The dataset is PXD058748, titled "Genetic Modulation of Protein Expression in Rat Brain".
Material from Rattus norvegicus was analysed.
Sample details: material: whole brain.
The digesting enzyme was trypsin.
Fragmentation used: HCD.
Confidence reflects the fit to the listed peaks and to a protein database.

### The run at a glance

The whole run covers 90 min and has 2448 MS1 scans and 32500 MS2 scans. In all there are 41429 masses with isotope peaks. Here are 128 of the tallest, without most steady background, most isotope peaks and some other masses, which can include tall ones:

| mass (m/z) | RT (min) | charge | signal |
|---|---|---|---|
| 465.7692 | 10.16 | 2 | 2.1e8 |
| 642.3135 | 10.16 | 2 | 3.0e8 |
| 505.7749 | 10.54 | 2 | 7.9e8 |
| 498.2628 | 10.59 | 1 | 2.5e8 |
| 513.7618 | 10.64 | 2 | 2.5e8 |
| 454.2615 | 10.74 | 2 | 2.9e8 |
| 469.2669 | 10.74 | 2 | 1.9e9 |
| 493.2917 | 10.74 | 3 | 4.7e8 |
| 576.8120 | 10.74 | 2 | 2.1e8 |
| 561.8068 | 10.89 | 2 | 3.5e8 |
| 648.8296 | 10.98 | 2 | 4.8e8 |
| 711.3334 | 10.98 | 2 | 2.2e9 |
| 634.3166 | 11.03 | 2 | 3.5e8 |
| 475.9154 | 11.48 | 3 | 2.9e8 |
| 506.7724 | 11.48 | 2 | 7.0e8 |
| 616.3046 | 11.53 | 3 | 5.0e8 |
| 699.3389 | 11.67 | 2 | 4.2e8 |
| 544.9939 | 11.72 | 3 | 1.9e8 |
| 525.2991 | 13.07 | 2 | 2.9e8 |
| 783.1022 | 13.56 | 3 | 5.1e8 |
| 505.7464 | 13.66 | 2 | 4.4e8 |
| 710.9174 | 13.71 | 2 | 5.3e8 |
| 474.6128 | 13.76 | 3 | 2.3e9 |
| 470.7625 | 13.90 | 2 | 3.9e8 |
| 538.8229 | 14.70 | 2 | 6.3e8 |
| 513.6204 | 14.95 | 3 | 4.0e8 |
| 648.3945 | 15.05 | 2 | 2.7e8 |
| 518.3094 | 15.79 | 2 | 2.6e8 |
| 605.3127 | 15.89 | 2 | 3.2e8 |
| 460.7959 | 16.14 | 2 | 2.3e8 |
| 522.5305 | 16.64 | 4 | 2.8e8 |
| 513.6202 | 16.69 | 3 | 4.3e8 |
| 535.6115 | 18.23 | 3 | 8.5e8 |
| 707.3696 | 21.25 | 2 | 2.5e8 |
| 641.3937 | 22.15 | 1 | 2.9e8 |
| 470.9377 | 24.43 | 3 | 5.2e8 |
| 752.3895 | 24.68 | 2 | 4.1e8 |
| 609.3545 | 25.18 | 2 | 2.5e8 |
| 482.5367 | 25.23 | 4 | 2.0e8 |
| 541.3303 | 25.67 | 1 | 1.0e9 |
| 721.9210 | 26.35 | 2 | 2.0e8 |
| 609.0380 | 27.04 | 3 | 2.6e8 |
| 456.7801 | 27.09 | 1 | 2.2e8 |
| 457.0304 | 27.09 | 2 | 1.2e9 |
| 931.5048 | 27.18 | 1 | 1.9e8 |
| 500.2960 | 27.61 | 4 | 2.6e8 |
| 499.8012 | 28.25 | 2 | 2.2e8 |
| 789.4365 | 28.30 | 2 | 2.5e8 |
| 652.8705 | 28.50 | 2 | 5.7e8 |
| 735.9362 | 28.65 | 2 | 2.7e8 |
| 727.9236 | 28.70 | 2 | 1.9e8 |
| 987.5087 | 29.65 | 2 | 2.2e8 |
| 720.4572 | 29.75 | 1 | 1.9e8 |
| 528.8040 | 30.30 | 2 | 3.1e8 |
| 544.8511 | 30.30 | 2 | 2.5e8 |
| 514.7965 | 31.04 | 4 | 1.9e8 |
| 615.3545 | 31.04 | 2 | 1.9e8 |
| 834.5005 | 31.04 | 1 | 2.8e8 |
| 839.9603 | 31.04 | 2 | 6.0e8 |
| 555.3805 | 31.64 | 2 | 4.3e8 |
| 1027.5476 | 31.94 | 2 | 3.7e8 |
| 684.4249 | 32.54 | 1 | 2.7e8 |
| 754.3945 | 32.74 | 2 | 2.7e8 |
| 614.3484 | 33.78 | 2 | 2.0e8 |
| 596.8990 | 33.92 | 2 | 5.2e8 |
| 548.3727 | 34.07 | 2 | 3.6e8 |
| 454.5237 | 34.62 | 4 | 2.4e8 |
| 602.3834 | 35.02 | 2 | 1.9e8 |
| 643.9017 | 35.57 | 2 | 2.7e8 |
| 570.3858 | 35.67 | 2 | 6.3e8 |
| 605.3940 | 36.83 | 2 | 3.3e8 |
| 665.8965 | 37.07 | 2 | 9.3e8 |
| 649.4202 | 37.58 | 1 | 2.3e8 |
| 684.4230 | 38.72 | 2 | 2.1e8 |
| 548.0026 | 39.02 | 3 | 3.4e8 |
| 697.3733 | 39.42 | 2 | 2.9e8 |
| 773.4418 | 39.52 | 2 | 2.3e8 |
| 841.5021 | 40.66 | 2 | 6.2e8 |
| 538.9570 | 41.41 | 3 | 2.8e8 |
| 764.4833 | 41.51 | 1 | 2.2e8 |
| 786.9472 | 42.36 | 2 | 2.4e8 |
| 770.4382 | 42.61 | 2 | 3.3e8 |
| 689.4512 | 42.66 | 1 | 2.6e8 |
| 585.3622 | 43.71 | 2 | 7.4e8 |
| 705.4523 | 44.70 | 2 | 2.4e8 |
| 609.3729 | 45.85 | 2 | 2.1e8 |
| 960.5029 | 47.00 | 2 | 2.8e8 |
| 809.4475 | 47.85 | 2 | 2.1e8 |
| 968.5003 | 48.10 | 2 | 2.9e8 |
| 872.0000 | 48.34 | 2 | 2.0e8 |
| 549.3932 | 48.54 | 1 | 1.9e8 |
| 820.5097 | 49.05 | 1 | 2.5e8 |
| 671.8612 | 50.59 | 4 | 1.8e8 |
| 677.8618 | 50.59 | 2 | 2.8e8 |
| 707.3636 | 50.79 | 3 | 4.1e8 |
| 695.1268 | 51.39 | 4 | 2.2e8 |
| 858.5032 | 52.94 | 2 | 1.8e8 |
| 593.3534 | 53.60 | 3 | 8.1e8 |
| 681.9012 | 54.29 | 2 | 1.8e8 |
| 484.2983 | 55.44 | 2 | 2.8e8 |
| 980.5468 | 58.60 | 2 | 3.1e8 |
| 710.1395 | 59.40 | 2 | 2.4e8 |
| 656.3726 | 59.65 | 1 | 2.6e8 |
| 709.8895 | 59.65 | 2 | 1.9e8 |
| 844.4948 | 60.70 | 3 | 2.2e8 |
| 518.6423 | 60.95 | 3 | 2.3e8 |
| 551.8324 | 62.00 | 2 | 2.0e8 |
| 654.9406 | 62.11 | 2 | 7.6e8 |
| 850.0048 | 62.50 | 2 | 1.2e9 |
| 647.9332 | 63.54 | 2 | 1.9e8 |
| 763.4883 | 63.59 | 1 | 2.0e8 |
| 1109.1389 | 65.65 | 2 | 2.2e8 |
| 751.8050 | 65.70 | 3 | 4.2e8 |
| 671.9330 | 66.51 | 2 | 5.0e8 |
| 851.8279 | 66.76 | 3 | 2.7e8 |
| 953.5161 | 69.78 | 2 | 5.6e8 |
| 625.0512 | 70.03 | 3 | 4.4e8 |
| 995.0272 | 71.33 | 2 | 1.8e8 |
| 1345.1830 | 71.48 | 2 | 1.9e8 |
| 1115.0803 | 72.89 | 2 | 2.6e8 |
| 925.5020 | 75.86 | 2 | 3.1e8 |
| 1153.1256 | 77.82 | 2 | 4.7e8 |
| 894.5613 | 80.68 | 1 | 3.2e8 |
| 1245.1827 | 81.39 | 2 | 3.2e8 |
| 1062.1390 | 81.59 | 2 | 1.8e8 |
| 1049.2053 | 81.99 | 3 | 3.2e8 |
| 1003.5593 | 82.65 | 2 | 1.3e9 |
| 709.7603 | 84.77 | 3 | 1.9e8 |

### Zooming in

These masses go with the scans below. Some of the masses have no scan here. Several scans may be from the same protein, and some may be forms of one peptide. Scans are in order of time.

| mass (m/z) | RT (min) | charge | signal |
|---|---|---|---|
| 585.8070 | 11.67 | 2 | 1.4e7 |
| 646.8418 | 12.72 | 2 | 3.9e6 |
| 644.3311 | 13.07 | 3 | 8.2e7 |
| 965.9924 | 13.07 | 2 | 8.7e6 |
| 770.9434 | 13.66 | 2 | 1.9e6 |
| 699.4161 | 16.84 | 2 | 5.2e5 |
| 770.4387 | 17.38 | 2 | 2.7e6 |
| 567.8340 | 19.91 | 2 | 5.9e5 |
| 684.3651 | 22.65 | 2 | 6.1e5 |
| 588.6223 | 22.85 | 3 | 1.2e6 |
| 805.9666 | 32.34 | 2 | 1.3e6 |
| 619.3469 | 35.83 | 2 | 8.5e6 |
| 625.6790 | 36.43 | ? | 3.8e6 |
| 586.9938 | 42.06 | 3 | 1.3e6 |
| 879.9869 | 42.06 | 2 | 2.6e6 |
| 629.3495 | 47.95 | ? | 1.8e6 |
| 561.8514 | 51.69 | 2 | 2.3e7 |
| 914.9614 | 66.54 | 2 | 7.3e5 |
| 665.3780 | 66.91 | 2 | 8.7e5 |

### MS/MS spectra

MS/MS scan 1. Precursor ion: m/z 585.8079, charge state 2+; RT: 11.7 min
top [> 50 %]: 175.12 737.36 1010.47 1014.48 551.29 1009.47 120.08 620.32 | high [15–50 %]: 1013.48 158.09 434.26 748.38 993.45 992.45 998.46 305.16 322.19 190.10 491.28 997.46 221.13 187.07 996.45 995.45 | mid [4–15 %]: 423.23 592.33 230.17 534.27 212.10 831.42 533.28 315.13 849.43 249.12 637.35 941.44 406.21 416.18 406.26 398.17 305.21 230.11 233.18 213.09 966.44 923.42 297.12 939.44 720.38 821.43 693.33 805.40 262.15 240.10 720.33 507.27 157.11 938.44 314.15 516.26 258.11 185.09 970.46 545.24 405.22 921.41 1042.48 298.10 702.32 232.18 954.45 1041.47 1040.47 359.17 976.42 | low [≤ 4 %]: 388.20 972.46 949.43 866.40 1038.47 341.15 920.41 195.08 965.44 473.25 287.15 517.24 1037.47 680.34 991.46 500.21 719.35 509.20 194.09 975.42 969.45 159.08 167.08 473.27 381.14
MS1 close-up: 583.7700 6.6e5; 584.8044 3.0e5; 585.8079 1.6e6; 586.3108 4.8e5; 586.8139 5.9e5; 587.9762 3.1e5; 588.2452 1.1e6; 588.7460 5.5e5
Rank 1: [+304.2071]-EGEQTFR (99%)
Source protein: RT1 class Ia, locus A1 (ENSRNOG00000069209, A0A8I5ZMP3)
Explained peaks:
  120.08 immonium F
  157.11 y1-18
  158.09 y1-17
  159.08 GE-28 internal
  175.12 y1
  187.07 GE internal
  212.10 QT-18 internal
  221.13 TF-28 internal
  230.11 QT internal
  240.10 EQ-18 internal
  249.12 TF internal
  258.11 EQ internal
  297.12 GEQ-18 internal
  305.16 y2-17
  305.21 cleaved tag
  315.13 GEQ internal
  322.19 y2
  405.22 y3-18
  406.21 y3-17
  406.26 a1
  416.18 GEQT internal
  423.23 y3
  434.26 b1
  473.27 b2-18
  491.28 b2
  533.28 y4-18
  534.27 y4-17
  551.29 y4
  592.33 a3
  620.32 b3
  680.34 y5
  719.35 y6-18
  720.33 y6-17
  720.38 a4
  737.36 y6
  748.38 b4
  821.43 a5
  831.42 b5-18
  849.43 b5

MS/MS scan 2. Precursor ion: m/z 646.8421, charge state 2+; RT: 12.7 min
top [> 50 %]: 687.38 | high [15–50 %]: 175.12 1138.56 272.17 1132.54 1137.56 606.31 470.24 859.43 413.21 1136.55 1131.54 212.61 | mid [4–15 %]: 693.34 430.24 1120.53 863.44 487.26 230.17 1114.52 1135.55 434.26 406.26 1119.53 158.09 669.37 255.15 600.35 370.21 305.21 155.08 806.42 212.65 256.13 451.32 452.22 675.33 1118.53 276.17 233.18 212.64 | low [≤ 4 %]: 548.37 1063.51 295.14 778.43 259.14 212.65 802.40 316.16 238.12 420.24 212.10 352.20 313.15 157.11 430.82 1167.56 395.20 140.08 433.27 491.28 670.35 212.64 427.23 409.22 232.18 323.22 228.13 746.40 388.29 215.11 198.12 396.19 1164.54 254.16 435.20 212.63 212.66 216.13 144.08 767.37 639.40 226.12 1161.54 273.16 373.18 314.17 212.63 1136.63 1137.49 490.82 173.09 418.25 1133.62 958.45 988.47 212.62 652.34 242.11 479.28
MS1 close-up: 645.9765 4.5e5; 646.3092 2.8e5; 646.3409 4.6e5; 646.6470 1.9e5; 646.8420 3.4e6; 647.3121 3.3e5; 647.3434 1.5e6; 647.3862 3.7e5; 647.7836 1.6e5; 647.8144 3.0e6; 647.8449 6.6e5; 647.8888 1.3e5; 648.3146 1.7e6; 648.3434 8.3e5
Rank 1: [+304.2071]-EGDSLGPGTR (99%)
Source protein: ubiquitinyl hydrolase 1 (Usp35, F1M8S4)
Explained peaks:
  155.08 GP internal
  157.11 y1-18
  158.09 y1-17
  175.12 y1
  212.10 GPG internal
  238.12 PGT-18 internal
  256.13 PGT internal
  259.14 y2-17
  276.17 y2
  305.21 cleaved tag
  313.15 GPGT internal
  316.16 y3-17
  406.26 a1
  413.21 y4-17
  430.24 y4
  434.26 b1
  470.24 y5-17
  487.26 y5
  491.28 b2
  600.35 y6
  606.31 b3
  669.37 y7-18
  670.35 y7-17
  675.33 b4-18
  687.38 y7
  693.34 b4
  778.43 a5
  802.40 y8
  806.42 b5
  859.43 y9
  863.44 b6

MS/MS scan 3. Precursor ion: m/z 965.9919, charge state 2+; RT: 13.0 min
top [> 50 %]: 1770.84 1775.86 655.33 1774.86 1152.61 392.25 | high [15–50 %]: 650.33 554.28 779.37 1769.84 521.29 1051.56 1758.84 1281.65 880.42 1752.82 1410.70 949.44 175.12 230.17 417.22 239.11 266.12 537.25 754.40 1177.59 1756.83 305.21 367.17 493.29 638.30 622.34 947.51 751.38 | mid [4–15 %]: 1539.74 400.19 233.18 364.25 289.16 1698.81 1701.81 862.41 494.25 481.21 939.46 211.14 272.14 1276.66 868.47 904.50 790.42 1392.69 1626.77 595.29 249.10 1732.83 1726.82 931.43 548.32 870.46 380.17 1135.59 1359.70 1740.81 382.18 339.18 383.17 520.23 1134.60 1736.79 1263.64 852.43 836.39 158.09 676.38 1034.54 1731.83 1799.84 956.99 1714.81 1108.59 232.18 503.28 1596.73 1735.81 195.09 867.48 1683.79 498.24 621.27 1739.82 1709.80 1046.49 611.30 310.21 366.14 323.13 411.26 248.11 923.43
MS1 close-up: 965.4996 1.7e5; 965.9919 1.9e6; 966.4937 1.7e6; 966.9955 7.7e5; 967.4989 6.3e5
Rank 1: [+304.2071]-SEEETSPLVTHQNR (99%)
Source protein: Amino acid transporter (Slc1a4, A6JQ21)
Explained peaks:
  158.09 y1-17
  175.12 y1
  211.14 PL internal
  239.11 TH internal
  266.12 HQ internal
  272.14 y2-17
  289.16 y2
  305.21 cleaved tag
  310.21 PLV internal
  364.25 a1
  367.17 THQ internal
  380.17 HQN internal
  392.25 b1
  400.19 y3-17
  411.26 PLVT internal
  417.22 y3
  481.21 THQN internal
  493.29 a2
  503.28 b2-18
  521.29 b2
  537.25 y4-17
  548.32 PLVTH internal
  554.28 y4
  622.34 a3
  638.30 y5-17
  650.33 b3
  655.33 y5
  676.38 PLVTHQ internal
  751.38 a4
  754.40 y6
  779.37 b4
  852.43 a5
  862.41 b5-18
  867.48 y7
  880.42 b5
  947.51 y8-17
  949.44 b6-18
  956.99 precursor-18(2+)
  1034.54 y9-17
  1046.49 b7-18
  1051.56 y9
  1134.60 y10-18
  1135.59 y10-17
  1152.61 y10
  1177.59 b8
  1263.64 y11-18
  1276.66 b9
  1281.65 y11
  1359.70 b10-18
  1392.69 y12-18
  1410.70 y12
  1539.74 y13

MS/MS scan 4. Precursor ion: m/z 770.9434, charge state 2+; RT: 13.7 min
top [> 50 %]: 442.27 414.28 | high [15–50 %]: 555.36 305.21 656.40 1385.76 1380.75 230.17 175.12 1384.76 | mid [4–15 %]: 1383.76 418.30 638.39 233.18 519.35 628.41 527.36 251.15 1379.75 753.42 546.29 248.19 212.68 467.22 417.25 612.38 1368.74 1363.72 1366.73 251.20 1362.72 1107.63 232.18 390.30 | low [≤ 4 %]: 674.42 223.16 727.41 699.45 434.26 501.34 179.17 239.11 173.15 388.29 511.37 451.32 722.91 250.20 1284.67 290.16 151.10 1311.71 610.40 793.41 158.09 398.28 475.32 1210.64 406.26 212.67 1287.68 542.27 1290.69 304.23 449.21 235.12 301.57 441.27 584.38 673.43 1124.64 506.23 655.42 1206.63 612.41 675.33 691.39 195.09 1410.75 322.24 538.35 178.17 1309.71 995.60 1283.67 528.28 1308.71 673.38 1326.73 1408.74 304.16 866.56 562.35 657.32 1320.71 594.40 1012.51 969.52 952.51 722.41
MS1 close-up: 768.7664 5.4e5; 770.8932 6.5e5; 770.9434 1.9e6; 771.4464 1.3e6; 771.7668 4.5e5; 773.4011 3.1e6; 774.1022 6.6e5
Rank 1: [+304.2071]-EK[+304.2071]EELER (90%)
Source protein: Calcium-dependent secretion activator 1 (Cadps, Q62717)
Explained peaks:
  158.09 y1-17
  175.12 y1
  304.16 y2
  305.21 cleaved tag
  406.26 a1
  417.25 y3
  434.26 b1
  528.28 y4-18
  546.29 y4
  657.32 y5-18
  675.33 y5
  866.56 b2
  995.60 b3
  1107.63 y6
  1124.64 b4

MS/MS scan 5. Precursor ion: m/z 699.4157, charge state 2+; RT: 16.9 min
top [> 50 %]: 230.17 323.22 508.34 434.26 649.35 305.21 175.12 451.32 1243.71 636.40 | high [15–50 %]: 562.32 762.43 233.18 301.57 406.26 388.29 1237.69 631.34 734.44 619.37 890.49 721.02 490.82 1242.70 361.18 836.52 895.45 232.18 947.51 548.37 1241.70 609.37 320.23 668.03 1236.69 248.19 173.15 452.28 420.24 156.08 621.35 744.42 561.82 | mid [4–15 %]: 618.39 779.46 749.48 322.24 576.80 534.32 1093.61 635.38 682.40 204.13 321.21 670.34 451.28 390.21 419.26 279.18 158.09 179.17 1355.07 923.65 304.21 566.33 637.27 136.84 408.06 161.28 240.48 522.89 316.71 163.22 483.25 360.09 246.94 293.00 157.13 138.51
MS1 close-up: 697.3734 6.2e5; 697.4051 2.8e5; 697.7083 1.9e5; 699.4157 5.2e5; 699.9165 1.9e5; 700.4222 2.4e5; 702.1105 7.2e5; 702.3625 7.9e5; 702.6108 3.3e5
Rank 1: [+304.2071]-QESLQGK[+304.2071] (70%); else [+304.2071]-EQSLQGK[+304.2071] (5%)
The order of two neighbouring residues is in doubt.
Source protein: Alsin (Als2, P0C5Y8), if the peptide is right
Explained peaks (top candidate):
  305.21 cleaved tag
  451.32 y1
  508.34 y2
  534.32 a2
  562.32 b2
  618.39 y3-18
  619.37 y3-17
  621.35 a3
  631.34 b3-18
  636.40 y3
  649.35 b3
  734.44 a4
  744.42 b4-18
  749.48 y4
  762.43 b4
  836.52 y5
  890.49 b5
  947.51 b6

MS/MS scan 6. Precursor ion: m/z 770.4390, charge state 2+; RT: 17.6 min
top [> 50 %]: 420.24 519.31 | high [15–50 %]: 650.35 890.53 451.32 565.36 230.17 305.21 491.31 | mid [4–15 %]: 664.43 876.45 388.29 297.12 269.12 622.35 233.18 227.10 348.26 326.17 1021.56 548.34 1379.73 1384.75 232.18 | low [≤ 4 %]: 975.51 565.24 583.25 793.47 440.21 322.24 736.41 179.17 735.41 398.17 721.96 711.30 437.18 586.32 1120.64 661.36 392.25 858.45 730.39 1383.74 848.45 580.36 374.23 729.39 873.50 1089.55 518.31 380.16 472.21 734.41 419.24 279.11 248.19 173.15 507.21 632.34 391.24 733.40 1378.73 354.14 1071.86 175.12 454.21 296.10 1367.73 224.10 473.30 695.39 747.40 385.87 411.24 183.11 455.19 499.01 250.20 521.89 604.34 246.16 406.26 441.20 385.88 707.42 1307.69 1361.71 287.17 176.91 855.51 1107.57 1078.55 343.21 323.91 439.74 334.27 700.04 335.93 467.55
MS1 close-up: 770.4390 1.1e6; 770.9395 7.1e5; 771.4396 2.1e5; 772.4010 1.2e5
Rank 1: [+304.2071]-DVMPEVNK[+304.2071] (99%)
Source protein: Glucose-6-phosphate isomerase (Gpi, Q6P6V0)
Explained peaks:
  227.10 PE internal
  305.21 cleaved tag
  326.17 PEV internal
  392.25 a1
  420.24 b1
  440.21 PEVN internal
  451.32 y1
  491.31 a2
  519.31 b2
  548.34 y2-17
  565.36 y2
  622.35 a3
  632.34 b3-18
  650.35 b3
  664.43 y3
  729.39 b4-18
  747.40 b4
  793.47 y4
  848.45 a5
  873.50 y5-17
  876.45 b5
  890.53 y5
  975.51 b6
  1021.56 y6
  1089.55 b7
  1120.64 y7

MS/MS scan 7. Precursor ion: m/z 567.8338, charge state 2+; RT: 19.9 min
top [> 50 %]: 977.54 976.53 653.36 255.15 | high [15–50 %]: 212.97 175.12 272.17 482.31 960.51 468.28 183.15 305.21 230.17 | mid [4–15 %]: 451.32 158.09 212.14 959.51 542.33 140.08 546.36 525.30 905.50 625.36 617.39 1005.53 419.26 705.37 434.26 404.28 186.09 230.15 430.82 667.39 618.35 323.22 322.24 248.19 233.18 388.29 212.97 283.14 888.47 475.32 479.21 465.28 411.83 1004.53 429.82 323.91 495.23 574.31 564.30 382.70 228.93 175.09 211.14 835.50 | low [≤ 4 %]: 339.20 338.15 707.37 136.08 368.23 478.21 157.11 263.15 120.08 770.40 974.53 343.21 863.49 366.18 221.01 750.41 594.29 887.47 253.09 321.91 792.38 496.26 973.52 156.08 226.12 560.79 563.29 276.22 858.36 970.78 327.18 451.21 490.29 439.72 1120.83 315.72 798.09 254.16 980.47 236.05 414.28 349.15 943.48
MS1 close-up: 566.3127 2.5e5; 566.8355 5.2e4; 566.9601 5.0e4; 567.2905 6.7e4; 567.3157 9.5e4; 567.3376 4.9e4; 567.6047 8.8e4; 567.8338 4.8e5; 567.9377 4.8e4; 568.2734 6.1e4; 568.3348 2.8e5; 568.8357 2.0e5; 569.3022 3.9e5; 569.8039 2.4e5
Rank 1: [+304.2071]-YGQPIPR (98%)
Source protein: Tryptophan 5-hydroxylase 2 (Tph2, Q8CGU9)
Explained peaks:
  136.08 immonium Y
  157.11 y1-18
  158.09 y1-17
  175.12 y1
  254.16 y2-18
  255.15 y2-17
  272.17 y2
  283.14 GQP internal
  305.21 cleaved tag
  339.20 QPI internal
  368.23 y3-17
  465.28 y4-17
  468.28 b1
  482.31 y4
  525.30 b2
  625.36 a3
  653.36 b3
  667.39 y6
  750.41 b4
  835.50 a5
  863.49 b5

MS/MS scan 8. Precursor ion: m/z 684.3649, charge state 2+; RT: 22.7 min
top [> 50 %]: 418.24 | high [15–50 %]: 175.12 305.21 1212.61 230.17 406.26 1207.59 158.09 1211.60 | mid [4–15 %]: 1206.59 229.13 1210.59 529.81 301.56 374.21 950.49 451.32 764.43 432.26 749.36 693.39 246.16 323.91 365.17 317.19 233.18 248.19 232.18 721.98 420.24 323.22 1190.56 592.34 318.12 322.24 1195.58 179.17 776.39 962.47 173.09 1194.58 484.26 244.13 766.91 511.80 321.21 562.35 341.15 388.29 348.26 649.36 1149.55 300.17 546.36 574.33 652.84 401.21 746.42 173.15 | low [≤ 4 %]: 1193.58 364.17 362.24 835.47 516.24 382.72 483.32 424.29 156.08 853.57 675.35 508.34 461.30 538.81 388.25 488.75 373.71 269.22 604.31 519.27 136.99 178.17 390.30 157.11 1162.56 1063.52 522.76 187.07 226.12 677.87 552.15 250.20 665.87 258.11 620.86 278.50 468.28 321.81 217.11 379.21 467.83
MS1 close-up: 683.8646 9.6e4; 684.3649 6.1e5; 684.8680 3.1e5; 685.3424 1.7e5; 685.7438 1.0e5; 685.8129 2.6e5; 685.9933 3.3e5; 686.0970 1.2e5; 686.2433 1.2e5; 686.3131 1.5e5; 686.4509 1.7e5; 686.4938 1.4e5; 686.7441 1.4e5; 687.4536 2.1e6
Rank 1: [+304.2071]-TWTAADTAAR (99%)
Source protein: a variant or close relative of RT1 class Ia, locus A1 (ENSRNOG00000069209, A0A8I5ZMP3)
Explained peaks:
  157.11 y1-18
  158.09 y1-17
  175.12 y1
  226.12 TAA-18 internal
  229.13 y2-17
  244.13 TAA internal
  246.16 y2
  258.11 AAD internal
  300.17 y3-17
  305.21 cleaved tag
  317.19 y3
  401.21 y4-17
  406.26 b1
  418.24 y4
  516.24 y5-17
  574.33 b2-18
  592.34 b2
  604.31 y6
  675.35 y7
  693.39 b3
  746.42 b4-18
  764.43 b4
  776.39 y8
  835.47 b5
  950.49 b6
  962.47 y9

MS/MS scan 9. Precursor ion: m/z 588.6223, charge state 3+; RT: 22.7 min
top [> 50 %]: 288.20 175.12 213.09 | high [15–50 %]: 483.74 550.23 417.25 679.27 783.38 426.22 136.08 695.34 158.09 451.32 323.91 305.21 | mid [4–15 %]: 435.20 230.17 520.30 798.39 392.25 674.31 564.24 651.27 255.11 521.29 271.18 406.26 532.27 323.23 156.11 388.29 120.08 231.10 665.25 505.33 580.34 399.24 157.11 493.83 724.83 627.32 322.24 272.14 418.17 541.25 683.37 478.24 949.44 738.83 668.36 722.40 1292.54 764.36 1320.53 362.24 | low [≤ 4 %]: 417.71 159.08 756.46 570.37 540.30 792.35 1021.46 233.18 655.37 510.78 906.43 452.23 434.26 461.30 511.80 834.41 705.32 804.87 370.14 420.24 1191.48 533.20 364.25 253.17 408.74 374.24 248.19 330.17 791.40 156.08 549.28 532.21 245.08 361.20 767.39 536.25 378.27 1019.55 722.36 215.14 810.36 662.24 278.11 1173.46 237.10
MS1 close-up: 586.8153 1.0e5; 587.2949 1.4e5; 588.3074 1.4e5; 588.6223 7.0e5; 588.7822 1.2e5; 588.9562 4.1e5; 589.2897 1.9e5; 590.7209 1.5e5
Rank 1: [+304.2071]-TNYDDRYDEIR (99%)
Source protein: 60S ribosomal protein L7a (A0ABK0LRW5)
Explained peaks:
  136.08 immonium Y
  157.11 y1-18
  158.09 y1-17
  175.12 y1
  245.08 DE internal
  271.18 y2-17
  272.14 DR internal
  278.11 NY internal
  288.20 y2
  305.21 cleaved tag
  378.27 a1
  399.24 y3-18
  406.26 b1
  417.25 y3
  417.71 y6-17(2+)
  426.22 y6(2+)
  435.20 DRY internal
  483.74 y7(2+)
  520.30 b2
  532.27 y4
  541.25 y8(2+)
  550.23 YDDR internal
  564.24 RYDE internal
  655.37 a3
  674.31 b8(2+)
  683.37 b3
  695.34 y5
  738.83 b9(2+)
  798.39 b4
  834.41 y6-17
  949.44 y7-17

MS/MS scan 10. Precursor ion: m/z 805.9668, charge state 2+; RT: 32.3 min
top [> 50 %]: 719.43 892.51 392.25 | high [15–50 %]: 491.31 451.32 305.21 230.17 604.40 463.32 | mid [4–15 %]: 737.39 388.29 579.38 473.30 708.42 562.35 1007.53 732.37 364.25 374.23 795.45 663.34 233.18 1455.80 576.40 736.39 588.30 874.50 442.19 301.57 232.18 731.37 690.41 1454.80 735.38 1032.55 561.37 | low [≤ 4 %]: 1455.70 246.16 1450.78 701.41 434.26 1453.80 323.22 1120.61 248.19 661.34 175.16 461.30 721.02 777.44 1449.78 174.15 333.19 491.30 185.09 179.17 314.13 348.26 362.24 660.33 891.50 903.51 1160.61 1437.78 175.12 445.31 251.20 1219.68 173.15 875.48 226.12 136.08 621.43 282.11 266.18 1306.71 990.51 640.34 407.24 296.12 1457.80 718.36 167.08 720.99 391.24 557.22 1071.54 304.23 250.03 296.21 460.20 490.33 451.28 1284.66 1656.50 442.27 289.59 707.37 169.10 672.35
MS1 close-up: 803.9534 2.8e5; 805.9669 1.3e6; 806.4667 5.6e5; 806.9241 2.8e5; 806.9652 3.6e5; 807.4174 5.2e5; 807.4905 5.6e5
Rank 1: [+304.2071]-SVIDPSEQK[+304.2071] (99%)
Source protein: Ankyrin repeat and sterile alpha motif domain containing 1B (Anks1b, F1M2J2)
Explained peaks:
  167.08 PS-18 internal
  185.09 PS internal
  296.12 PSE-18 internal
  305.21 cleaved tag
  314.13 PSE internal
  364.25 a1
  392.25 b1
  442.19 PSEQ internal
  451.32 y1
  463.32 a2
  473.30 b2-18
  491.31 b2
  561.37 y2-18
  562.35 y2-17
  576.40 a3
  579.38 y2
  604.40 b3
  690.41 y3-18
  701.41 b4-18
  708.42 y3
  719.43 b4
  777.44 y4-18
  795.45 y4
  874.50 y5-18
  875.48 y5-17
  892.51 y5
  903.51 b6
  990.51 y6-17
  1007.53 y6
  1032.55 b7
  1120.61 y7
  1160.61 b8
  1219.68 y8

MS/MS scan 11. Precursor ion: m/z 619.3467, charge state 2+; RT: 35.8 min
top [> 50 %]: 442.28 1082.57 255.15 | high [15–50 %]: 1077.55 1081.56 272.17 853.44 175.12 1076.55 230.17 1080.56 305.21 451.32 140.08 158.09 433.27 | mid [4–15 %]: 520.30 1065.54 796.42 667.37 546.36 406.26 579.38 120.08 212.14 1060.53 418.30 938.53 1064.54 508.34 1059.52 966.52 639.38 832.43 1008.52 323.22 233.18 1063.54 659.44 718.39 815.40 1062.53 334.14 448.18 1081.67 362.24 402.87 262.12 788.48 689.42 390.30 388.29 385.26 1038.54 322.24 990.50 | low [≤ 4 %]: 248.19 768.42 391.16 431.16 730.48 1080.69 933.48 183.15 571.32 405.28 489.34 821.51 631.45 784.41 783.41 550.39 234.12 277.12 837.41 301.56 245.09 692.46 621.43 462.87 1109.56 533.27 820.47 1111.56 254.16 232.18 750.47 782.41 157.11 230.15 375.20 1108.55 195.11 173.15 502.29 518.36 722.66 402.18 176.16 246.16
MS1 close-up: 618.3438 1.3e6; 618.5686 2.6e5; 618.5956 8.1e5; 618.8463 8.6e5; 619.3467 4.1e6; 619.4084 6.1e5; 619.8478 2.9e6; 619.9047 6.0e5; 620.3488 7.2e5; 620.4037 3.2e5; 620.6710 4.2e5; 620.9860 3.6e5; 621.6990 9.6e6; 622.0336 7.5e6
Rank 1: [+304.2071]-TNFEGLPR (99%)
Source protein: Fibronectin type III and SPRY domain containing 1-like (Fsd1l, A0A0G2JZ60)
Explained peaks:
  120.08 immonium F
  157.11 y1-18
  158.09 y1-17
  175.12 y1
  254.16 y2-18
  255.15 y2-17
  272.17 y2
  305.21 cleaved tag
  334.14 FEG internal
  385.26 y3
  391.16 NFE internal
  406.26 b1
  442.28 y4
  448.18 NFEG internal
  502.29 b2-18
  520.30 b2
  571.32 y5
  639.38 a3
  667.37 b3
  718.39 y6
  768.42 a4
  796.42 b4
  815.40 y7-17
  832.43 y7
  853.44 b5
  938.53 a6
  966.52 b6

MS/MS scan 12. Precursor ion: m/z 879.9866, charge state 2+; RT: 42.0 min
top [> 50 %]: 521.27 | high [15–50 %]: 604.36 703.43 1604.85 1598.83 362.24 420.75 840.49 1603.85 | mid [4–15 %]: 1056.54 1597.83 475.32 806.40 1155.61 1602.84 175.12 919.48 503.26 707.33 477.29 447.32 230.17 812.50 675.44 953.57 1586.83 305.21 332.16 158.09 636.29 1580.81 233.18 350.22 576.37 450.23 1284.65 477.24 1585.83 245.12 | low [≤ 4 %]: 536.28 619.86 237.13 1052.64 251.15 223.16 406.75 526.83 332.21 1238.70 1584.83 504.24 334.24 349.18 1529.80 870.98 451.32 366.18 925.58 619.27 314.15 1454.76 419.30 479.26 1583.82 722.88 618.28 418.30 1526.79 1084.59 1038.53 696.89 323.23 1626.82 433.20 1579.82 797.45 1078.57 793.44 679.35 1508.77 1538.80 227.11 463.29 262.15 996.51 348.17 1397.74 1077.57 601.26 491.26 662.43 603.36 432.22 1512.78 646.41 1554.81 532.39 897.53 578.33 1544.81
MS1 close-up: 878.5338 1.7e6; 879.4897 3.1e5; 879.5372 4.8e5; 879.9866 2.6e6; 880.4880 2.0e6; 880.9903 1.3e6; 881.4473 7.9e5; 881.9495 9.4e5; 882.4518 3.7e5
Rank 1: [+304.2071]-GIEVHIVADATSSR (99%)
Source protein: Isochorismatase domain-containing protein 1 (Isoc1, Q6I7R3)
Explained peaks:
  158.09 y1-17
  175.12 y1
  223.16 HI-28 internal
  237.13 VH internal
  245.12 y2-17
  251.15 HI internal
  262.15 y2
  305.21 cleaved tag
  332.16 y3-17
  334.24 a1
  348.17 EVH-18 internal
  349.18 y3
  350.22 VHI internal
  362.24 b1
  366.18 EVH internal
  432.22 y4-18
  433.20 y4-17
  447.32 a2
  450.23 y4
  475.32 b2
  479.26 IEVH internal
  503.26 y5-18
  504.24 y5-17
  521.27 y5
  526.83 b7(2+)
  576.37 a3
  604.36 b3
  618.28 y6-18
  619.27 y6-17
  619.86 b9(2+)
  636.29 y6
  675.44 a4
  696.89 b11-18(2+)
  703.43 b4
  707.33 y7
  806.40 y8
  812.50 a5
  840.49 b5
  870.98 precursor-18(2+)
  919.48 y9
  925.58 a6
  953.57 b6
  1038.53 y10-18
  1052.64 b7
  1056.54 y10
  1155.61 y11
  1238.70 b9
  1284.65 y12
  1397.74 y13

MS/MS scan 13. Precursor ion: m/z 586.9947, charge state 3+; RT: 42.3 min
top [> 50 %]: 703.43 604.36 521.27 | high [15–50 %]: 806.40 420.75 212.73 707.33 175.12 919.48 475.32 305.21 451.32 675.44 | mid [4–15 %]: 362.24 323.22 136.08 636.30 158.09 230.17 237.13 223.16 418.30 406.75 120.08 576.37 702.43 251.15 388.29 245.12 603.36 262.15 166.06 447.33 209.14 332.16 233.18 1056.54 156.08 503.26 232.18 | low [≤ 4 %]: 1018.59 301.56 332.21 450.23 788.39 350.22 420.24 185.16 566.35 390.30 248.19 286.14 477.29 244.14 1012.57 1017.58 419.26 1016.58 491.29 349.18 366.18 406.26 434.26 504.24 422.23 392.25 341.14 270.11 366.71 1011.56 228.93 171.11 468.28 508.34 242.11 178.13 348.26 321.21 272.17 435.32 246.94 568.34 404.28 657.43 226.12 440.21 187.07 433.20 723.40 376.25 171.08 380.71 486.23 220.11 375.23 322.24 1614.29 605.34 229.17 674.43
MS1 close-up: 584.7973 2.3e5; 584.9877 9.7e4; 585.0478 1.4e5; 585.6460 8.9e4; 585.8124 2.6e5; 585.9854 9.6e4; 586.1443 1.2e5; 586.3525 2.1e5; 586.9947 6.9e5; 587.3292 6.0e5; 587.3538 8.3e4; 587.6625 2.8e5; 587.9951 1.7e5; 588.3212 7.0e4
The same neutral mass as scan 12, at another charge and at about the same time. Recurring here: that scan's y3, y4, y5, y6, y7, y8, y9 and y10.
Rank 1: [+304.2071]-GIEVHIVADATSSR (99%)
Source protein: Isochorismatase domain-containing protein 1 (Isoc1, Q6I7R3)
Explained peaks:
  158.09 y1-17
  171.11 VA internal
  175.12 y1
  187.07 AD internal
  209.14 VH-28 internal
  223.16 HI-28 internal
  237.13 VH internal
  244.14 y2-18
  245.12 y2-17
  251.15 HI internal
  262.15 y2
  286.14 VAD internal
  305.21 cleaved tag
  332.16 y3-17
  349.18 y3
  350.22 VHI internal
  362.24 b1
  366.18 EVH internal
  420.75 b5(2+)
  433.20 y4-17
  447.33 a2
  450.23 y4
  475.32 b2
  477.29 b6(2+)
  503.26 y5-18
  504.24 y5-17
  521.27 y5
  576.37 a3
  604.36 b3
  636.30 y6
  675.44 a4
  703.43 b4
  707.33 y7
  788.39 y8-18
  806.40 y8
  919.48 y9
  1056.54 y10

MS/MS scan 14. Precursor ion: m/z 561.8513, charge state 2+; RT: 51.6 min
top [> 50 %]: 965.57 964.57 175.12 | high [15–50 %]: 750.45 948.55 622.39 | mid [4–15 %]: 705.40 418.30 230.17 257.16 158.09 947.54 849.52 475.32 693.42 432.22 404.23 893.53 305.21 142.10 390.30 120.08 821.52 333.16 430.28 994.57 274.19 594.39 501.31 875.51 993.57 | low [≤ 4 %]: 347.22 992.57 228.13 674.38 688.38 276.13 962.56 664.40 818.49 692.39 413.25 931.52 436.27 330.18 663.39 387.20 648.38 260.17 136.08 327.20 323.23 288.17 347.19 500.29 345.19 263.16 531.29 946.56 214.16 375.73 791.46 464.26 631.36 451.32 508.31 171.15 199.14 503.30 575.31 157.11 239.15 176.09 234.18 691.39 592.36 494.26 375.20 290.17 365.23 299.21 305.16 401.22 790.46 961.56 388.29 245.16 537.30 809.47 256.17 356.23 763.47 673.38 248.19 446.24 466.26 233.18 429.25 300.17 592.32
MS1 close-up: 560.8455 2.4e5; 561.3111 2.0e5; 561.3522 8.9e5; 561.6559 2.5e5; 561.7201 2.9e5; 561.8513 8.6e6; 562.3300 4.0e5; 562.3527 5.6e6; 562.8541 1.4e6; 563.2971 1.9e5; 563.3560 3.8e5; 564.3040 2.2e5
Rank 1: [+304.2071]-LGFAGVVR (99%)
Source protein: T-complex protein 1 subunit epsilon (Cct5, Q68FQ0)
Explained peaks:
  120.08 immonium F
  157.11 y1-18
  158.09 y1-17
  175.12 y1
  228.13 AGV internal
  256.17 GVV internal
  257.16 y2-17
  274.19 y2
  276.13 GFA internal
  305.21 cleaved tag
  327.20 AGVV internal
  333.16 GFAG internal
  356.23 y3-17
  375.20 FAGV internal
  390.30 a1
  413.25 y4-17
  418.30 b1
  430.28 y4
  475.32 b2
  501.31 y5
  594.39 a3
  622.39 b3
  631.36 y6-17
  648.38 y6
  688.38 y7-17
  693.42 b4
  705.40 y7
  750.45 b5
  821.52 a6
  849.52 b6

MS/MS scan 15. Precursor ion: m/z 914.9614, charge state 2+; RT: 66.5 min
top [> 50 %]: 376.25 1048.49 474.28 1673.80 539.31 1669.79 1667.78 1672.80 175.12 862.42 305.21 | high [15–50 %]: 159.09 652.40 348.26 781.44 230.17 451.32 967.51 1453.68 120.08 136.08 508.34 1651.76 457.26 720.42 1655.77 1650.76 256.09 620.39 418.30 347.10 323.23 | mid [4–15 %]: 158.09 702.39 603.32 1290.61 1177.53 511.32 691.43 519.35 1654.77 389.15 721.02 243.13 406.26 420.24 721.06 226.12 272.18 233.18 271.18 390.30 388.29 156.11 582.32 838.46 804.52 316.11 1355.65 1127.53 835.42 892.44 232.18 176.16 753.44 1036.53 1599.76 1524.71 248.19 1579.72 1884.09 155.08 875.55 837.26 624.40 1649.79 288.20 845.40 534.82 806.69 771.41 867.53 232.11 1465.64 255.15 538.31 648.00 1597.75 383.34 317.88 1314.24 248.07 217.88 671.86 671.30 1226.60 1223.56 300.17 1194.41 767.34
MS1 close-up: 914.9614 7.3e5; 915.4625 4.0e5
Rank 1: [+304.2071]-AYLEGEC[+57.0215]VEWLR (99%)
Source protein: RT1 class Ia, locus A1 (ENSRNOG00000069209, A0A8I5ZMP3)
Explained peaks:
  136.08 immonium Y
  158.09 y1-17
  159.09 immonium W
  175.12 y1
  243.13 LE internal
  271.18 y2-17
  272.18 WL-28 internal
  288.20 y2
  300.17 WL internal
  305.21 cleaved tag
  316.11 EGE internal
  347.10 GEC[+57.0215] internal
  348.26 a1
  376.25 b1
  389.15 EC[+57.0215]V internal
  457.26 y3-17
  474.28 y3
  511.32 a2
  539.31 b2
  603.32 y4
  624.40 a3
  652.40 b3
  702.39 y5
  753.44 a4
  781.44 b4
  838.46 b5
  845.40 y6-17
  862.42 y6
  967.51 b6
  1048.49 y8
  1127.53 b7
  1177.53 y9
  1226.60 b8
  1290.61 y10
  1355.65 b9
  1453.68 y11

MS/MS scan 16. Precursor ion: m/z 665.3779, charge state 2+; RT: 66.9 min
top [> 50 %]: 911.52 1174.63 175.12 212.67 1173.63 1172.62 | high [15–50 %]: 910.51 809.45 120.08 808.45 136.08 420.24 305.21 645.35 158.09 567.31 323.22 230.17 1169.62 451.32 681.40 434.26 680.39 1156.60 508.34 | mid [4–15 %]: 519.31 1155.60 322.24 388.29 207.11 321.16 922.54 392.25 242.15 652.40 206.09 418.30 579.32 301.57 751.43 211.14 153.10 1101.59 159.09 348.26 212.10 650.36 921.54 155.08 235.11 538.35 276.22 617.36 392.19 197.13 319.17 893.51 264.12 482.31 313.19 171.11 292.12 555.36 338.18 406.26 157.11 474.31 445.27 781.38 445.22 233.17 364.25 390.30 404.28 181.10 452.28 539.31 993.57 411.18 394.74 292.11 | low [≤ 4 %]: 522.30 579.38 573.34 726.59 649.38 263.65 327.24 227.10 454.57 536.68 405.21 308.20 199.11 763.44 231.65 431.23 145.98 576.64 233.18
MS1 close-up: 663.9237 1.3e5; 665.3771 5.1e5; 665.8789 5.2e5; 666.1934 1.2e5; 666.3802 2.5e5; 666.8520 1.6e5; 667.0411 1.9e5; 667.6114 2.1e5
Rank 1: [+304.2071]-DFLAGLAYR (99%)
Source protein: Tryptophan 5-hydroxylase 2 (Tph2, Q8CGU9)
Explained peaks:
  120.08 immonium F
  136.08 immonium Y
  157.11 y1-18
  158.09 y1-17
  175.12 y1
  242.15 LAG internal
  305.21 cleaved tag
  313.19 AGLA internal
  321.16 y2-17
  338.18 y2
  392.19 y3-17
  392.25 a1
  405.21 GLAY internal
  420.24 b1
  522.30 y4
  539.31 a2
  567.31 b2
  579.32 y5
  650.36 y6
  652.40 a3
  680.39 b3
  751.43 b4
  763.44 y7
  808.45 b5
  910.51 y8
  921.54 b6

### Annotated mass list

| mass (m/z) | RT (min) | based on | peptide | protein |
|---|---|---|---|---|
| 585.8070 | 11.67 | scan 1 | [+304.2071]-EGEQTFR | RT1 class Ia, locus A1 (A0A8I5ZMP3) |
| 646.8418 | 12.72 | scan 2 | [+304.2071]-EGDSLGPGTR | Usp35 |
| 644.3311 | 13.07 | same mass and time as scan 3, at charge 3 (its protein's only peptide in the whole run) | [+304.2071]-SEEETSPLVTHQNR | Slc1a4 (rests on one peptide) |
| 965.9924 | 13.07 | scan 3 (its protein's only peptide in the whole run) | [+304.2071]-SEEETSPLVTHQNR | Slc1a4 (rests on one peptide) |
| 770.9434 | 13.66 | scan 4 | [+304.2071]-EK[+304.2071]EELER | Cadps |
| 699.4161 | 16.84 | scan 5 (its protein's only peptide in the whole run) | [+304.2071]-QESLQGK[+304.2071] (uncertain) | Als2, if the peptide is right (rests on one peptide) |
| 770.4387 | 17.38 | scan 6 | [+304.2071]-DVMPEVNK[+304.2071] | Gpi |
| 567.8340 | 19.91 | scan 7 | [+304.2071]-YGQPIPR | Tph2 |
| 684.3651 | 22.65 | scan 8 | [+304.2071]-TWTAADTAAR | a variant or close relative of RT1 class Ia, locus A1 (A0A8I5ZMP3) |
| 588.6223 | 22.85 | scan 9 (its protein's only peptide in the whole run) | [+304.2071]-TNYDDRYDEIR | 60S ribosomal protein L7a (A0ABK0LRW5) (rests on one peptide) |
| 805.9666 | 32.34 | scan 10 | [+304.2071]-SVIDPSEQK[+304.2071] | Anks1b |
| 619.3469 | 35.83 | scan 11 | [+304.2071]-TNFEGLPR | Fsd1l |
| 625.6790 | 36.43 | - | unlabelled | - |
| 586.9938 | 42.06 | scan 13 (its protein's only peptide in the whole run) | [+304.2071]-GIEVHIVADATSSR | Isoc1 (rests on one peptide) |
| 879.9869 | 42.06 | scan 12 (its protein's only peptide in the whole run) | [+304.2071]-GIEVHIVADATSSR | Isoc1 (rests on one peptide) |
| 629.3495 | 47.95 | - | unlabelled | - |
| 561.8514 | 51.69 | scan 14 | [+304.2071]-LGFAGVVR | Cct5 |
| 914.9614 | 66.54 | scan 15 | [+304.2071]-AYLEGEC[+57.0215]VEWLR | RT1 class Ia, locus A1 (A0A8I5ZMP3) |
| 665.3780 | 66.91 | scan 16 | [+304.2071]-DFLAGLAYR | Tph2 |

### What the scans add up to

- Scans 1, 8 and 15: 3 peptides of RT1 class Ia, locus A1 (ENSRNOG00000069209, A0A8I5ZMP3) or of its close relatives.
- Scans 7 and 16: 2 peptides of Tryptophan 5-hydroxylase 2 (Tph2, Q8CGU9). These scans cover residues 198-204 and 281-289 of its 485 residues.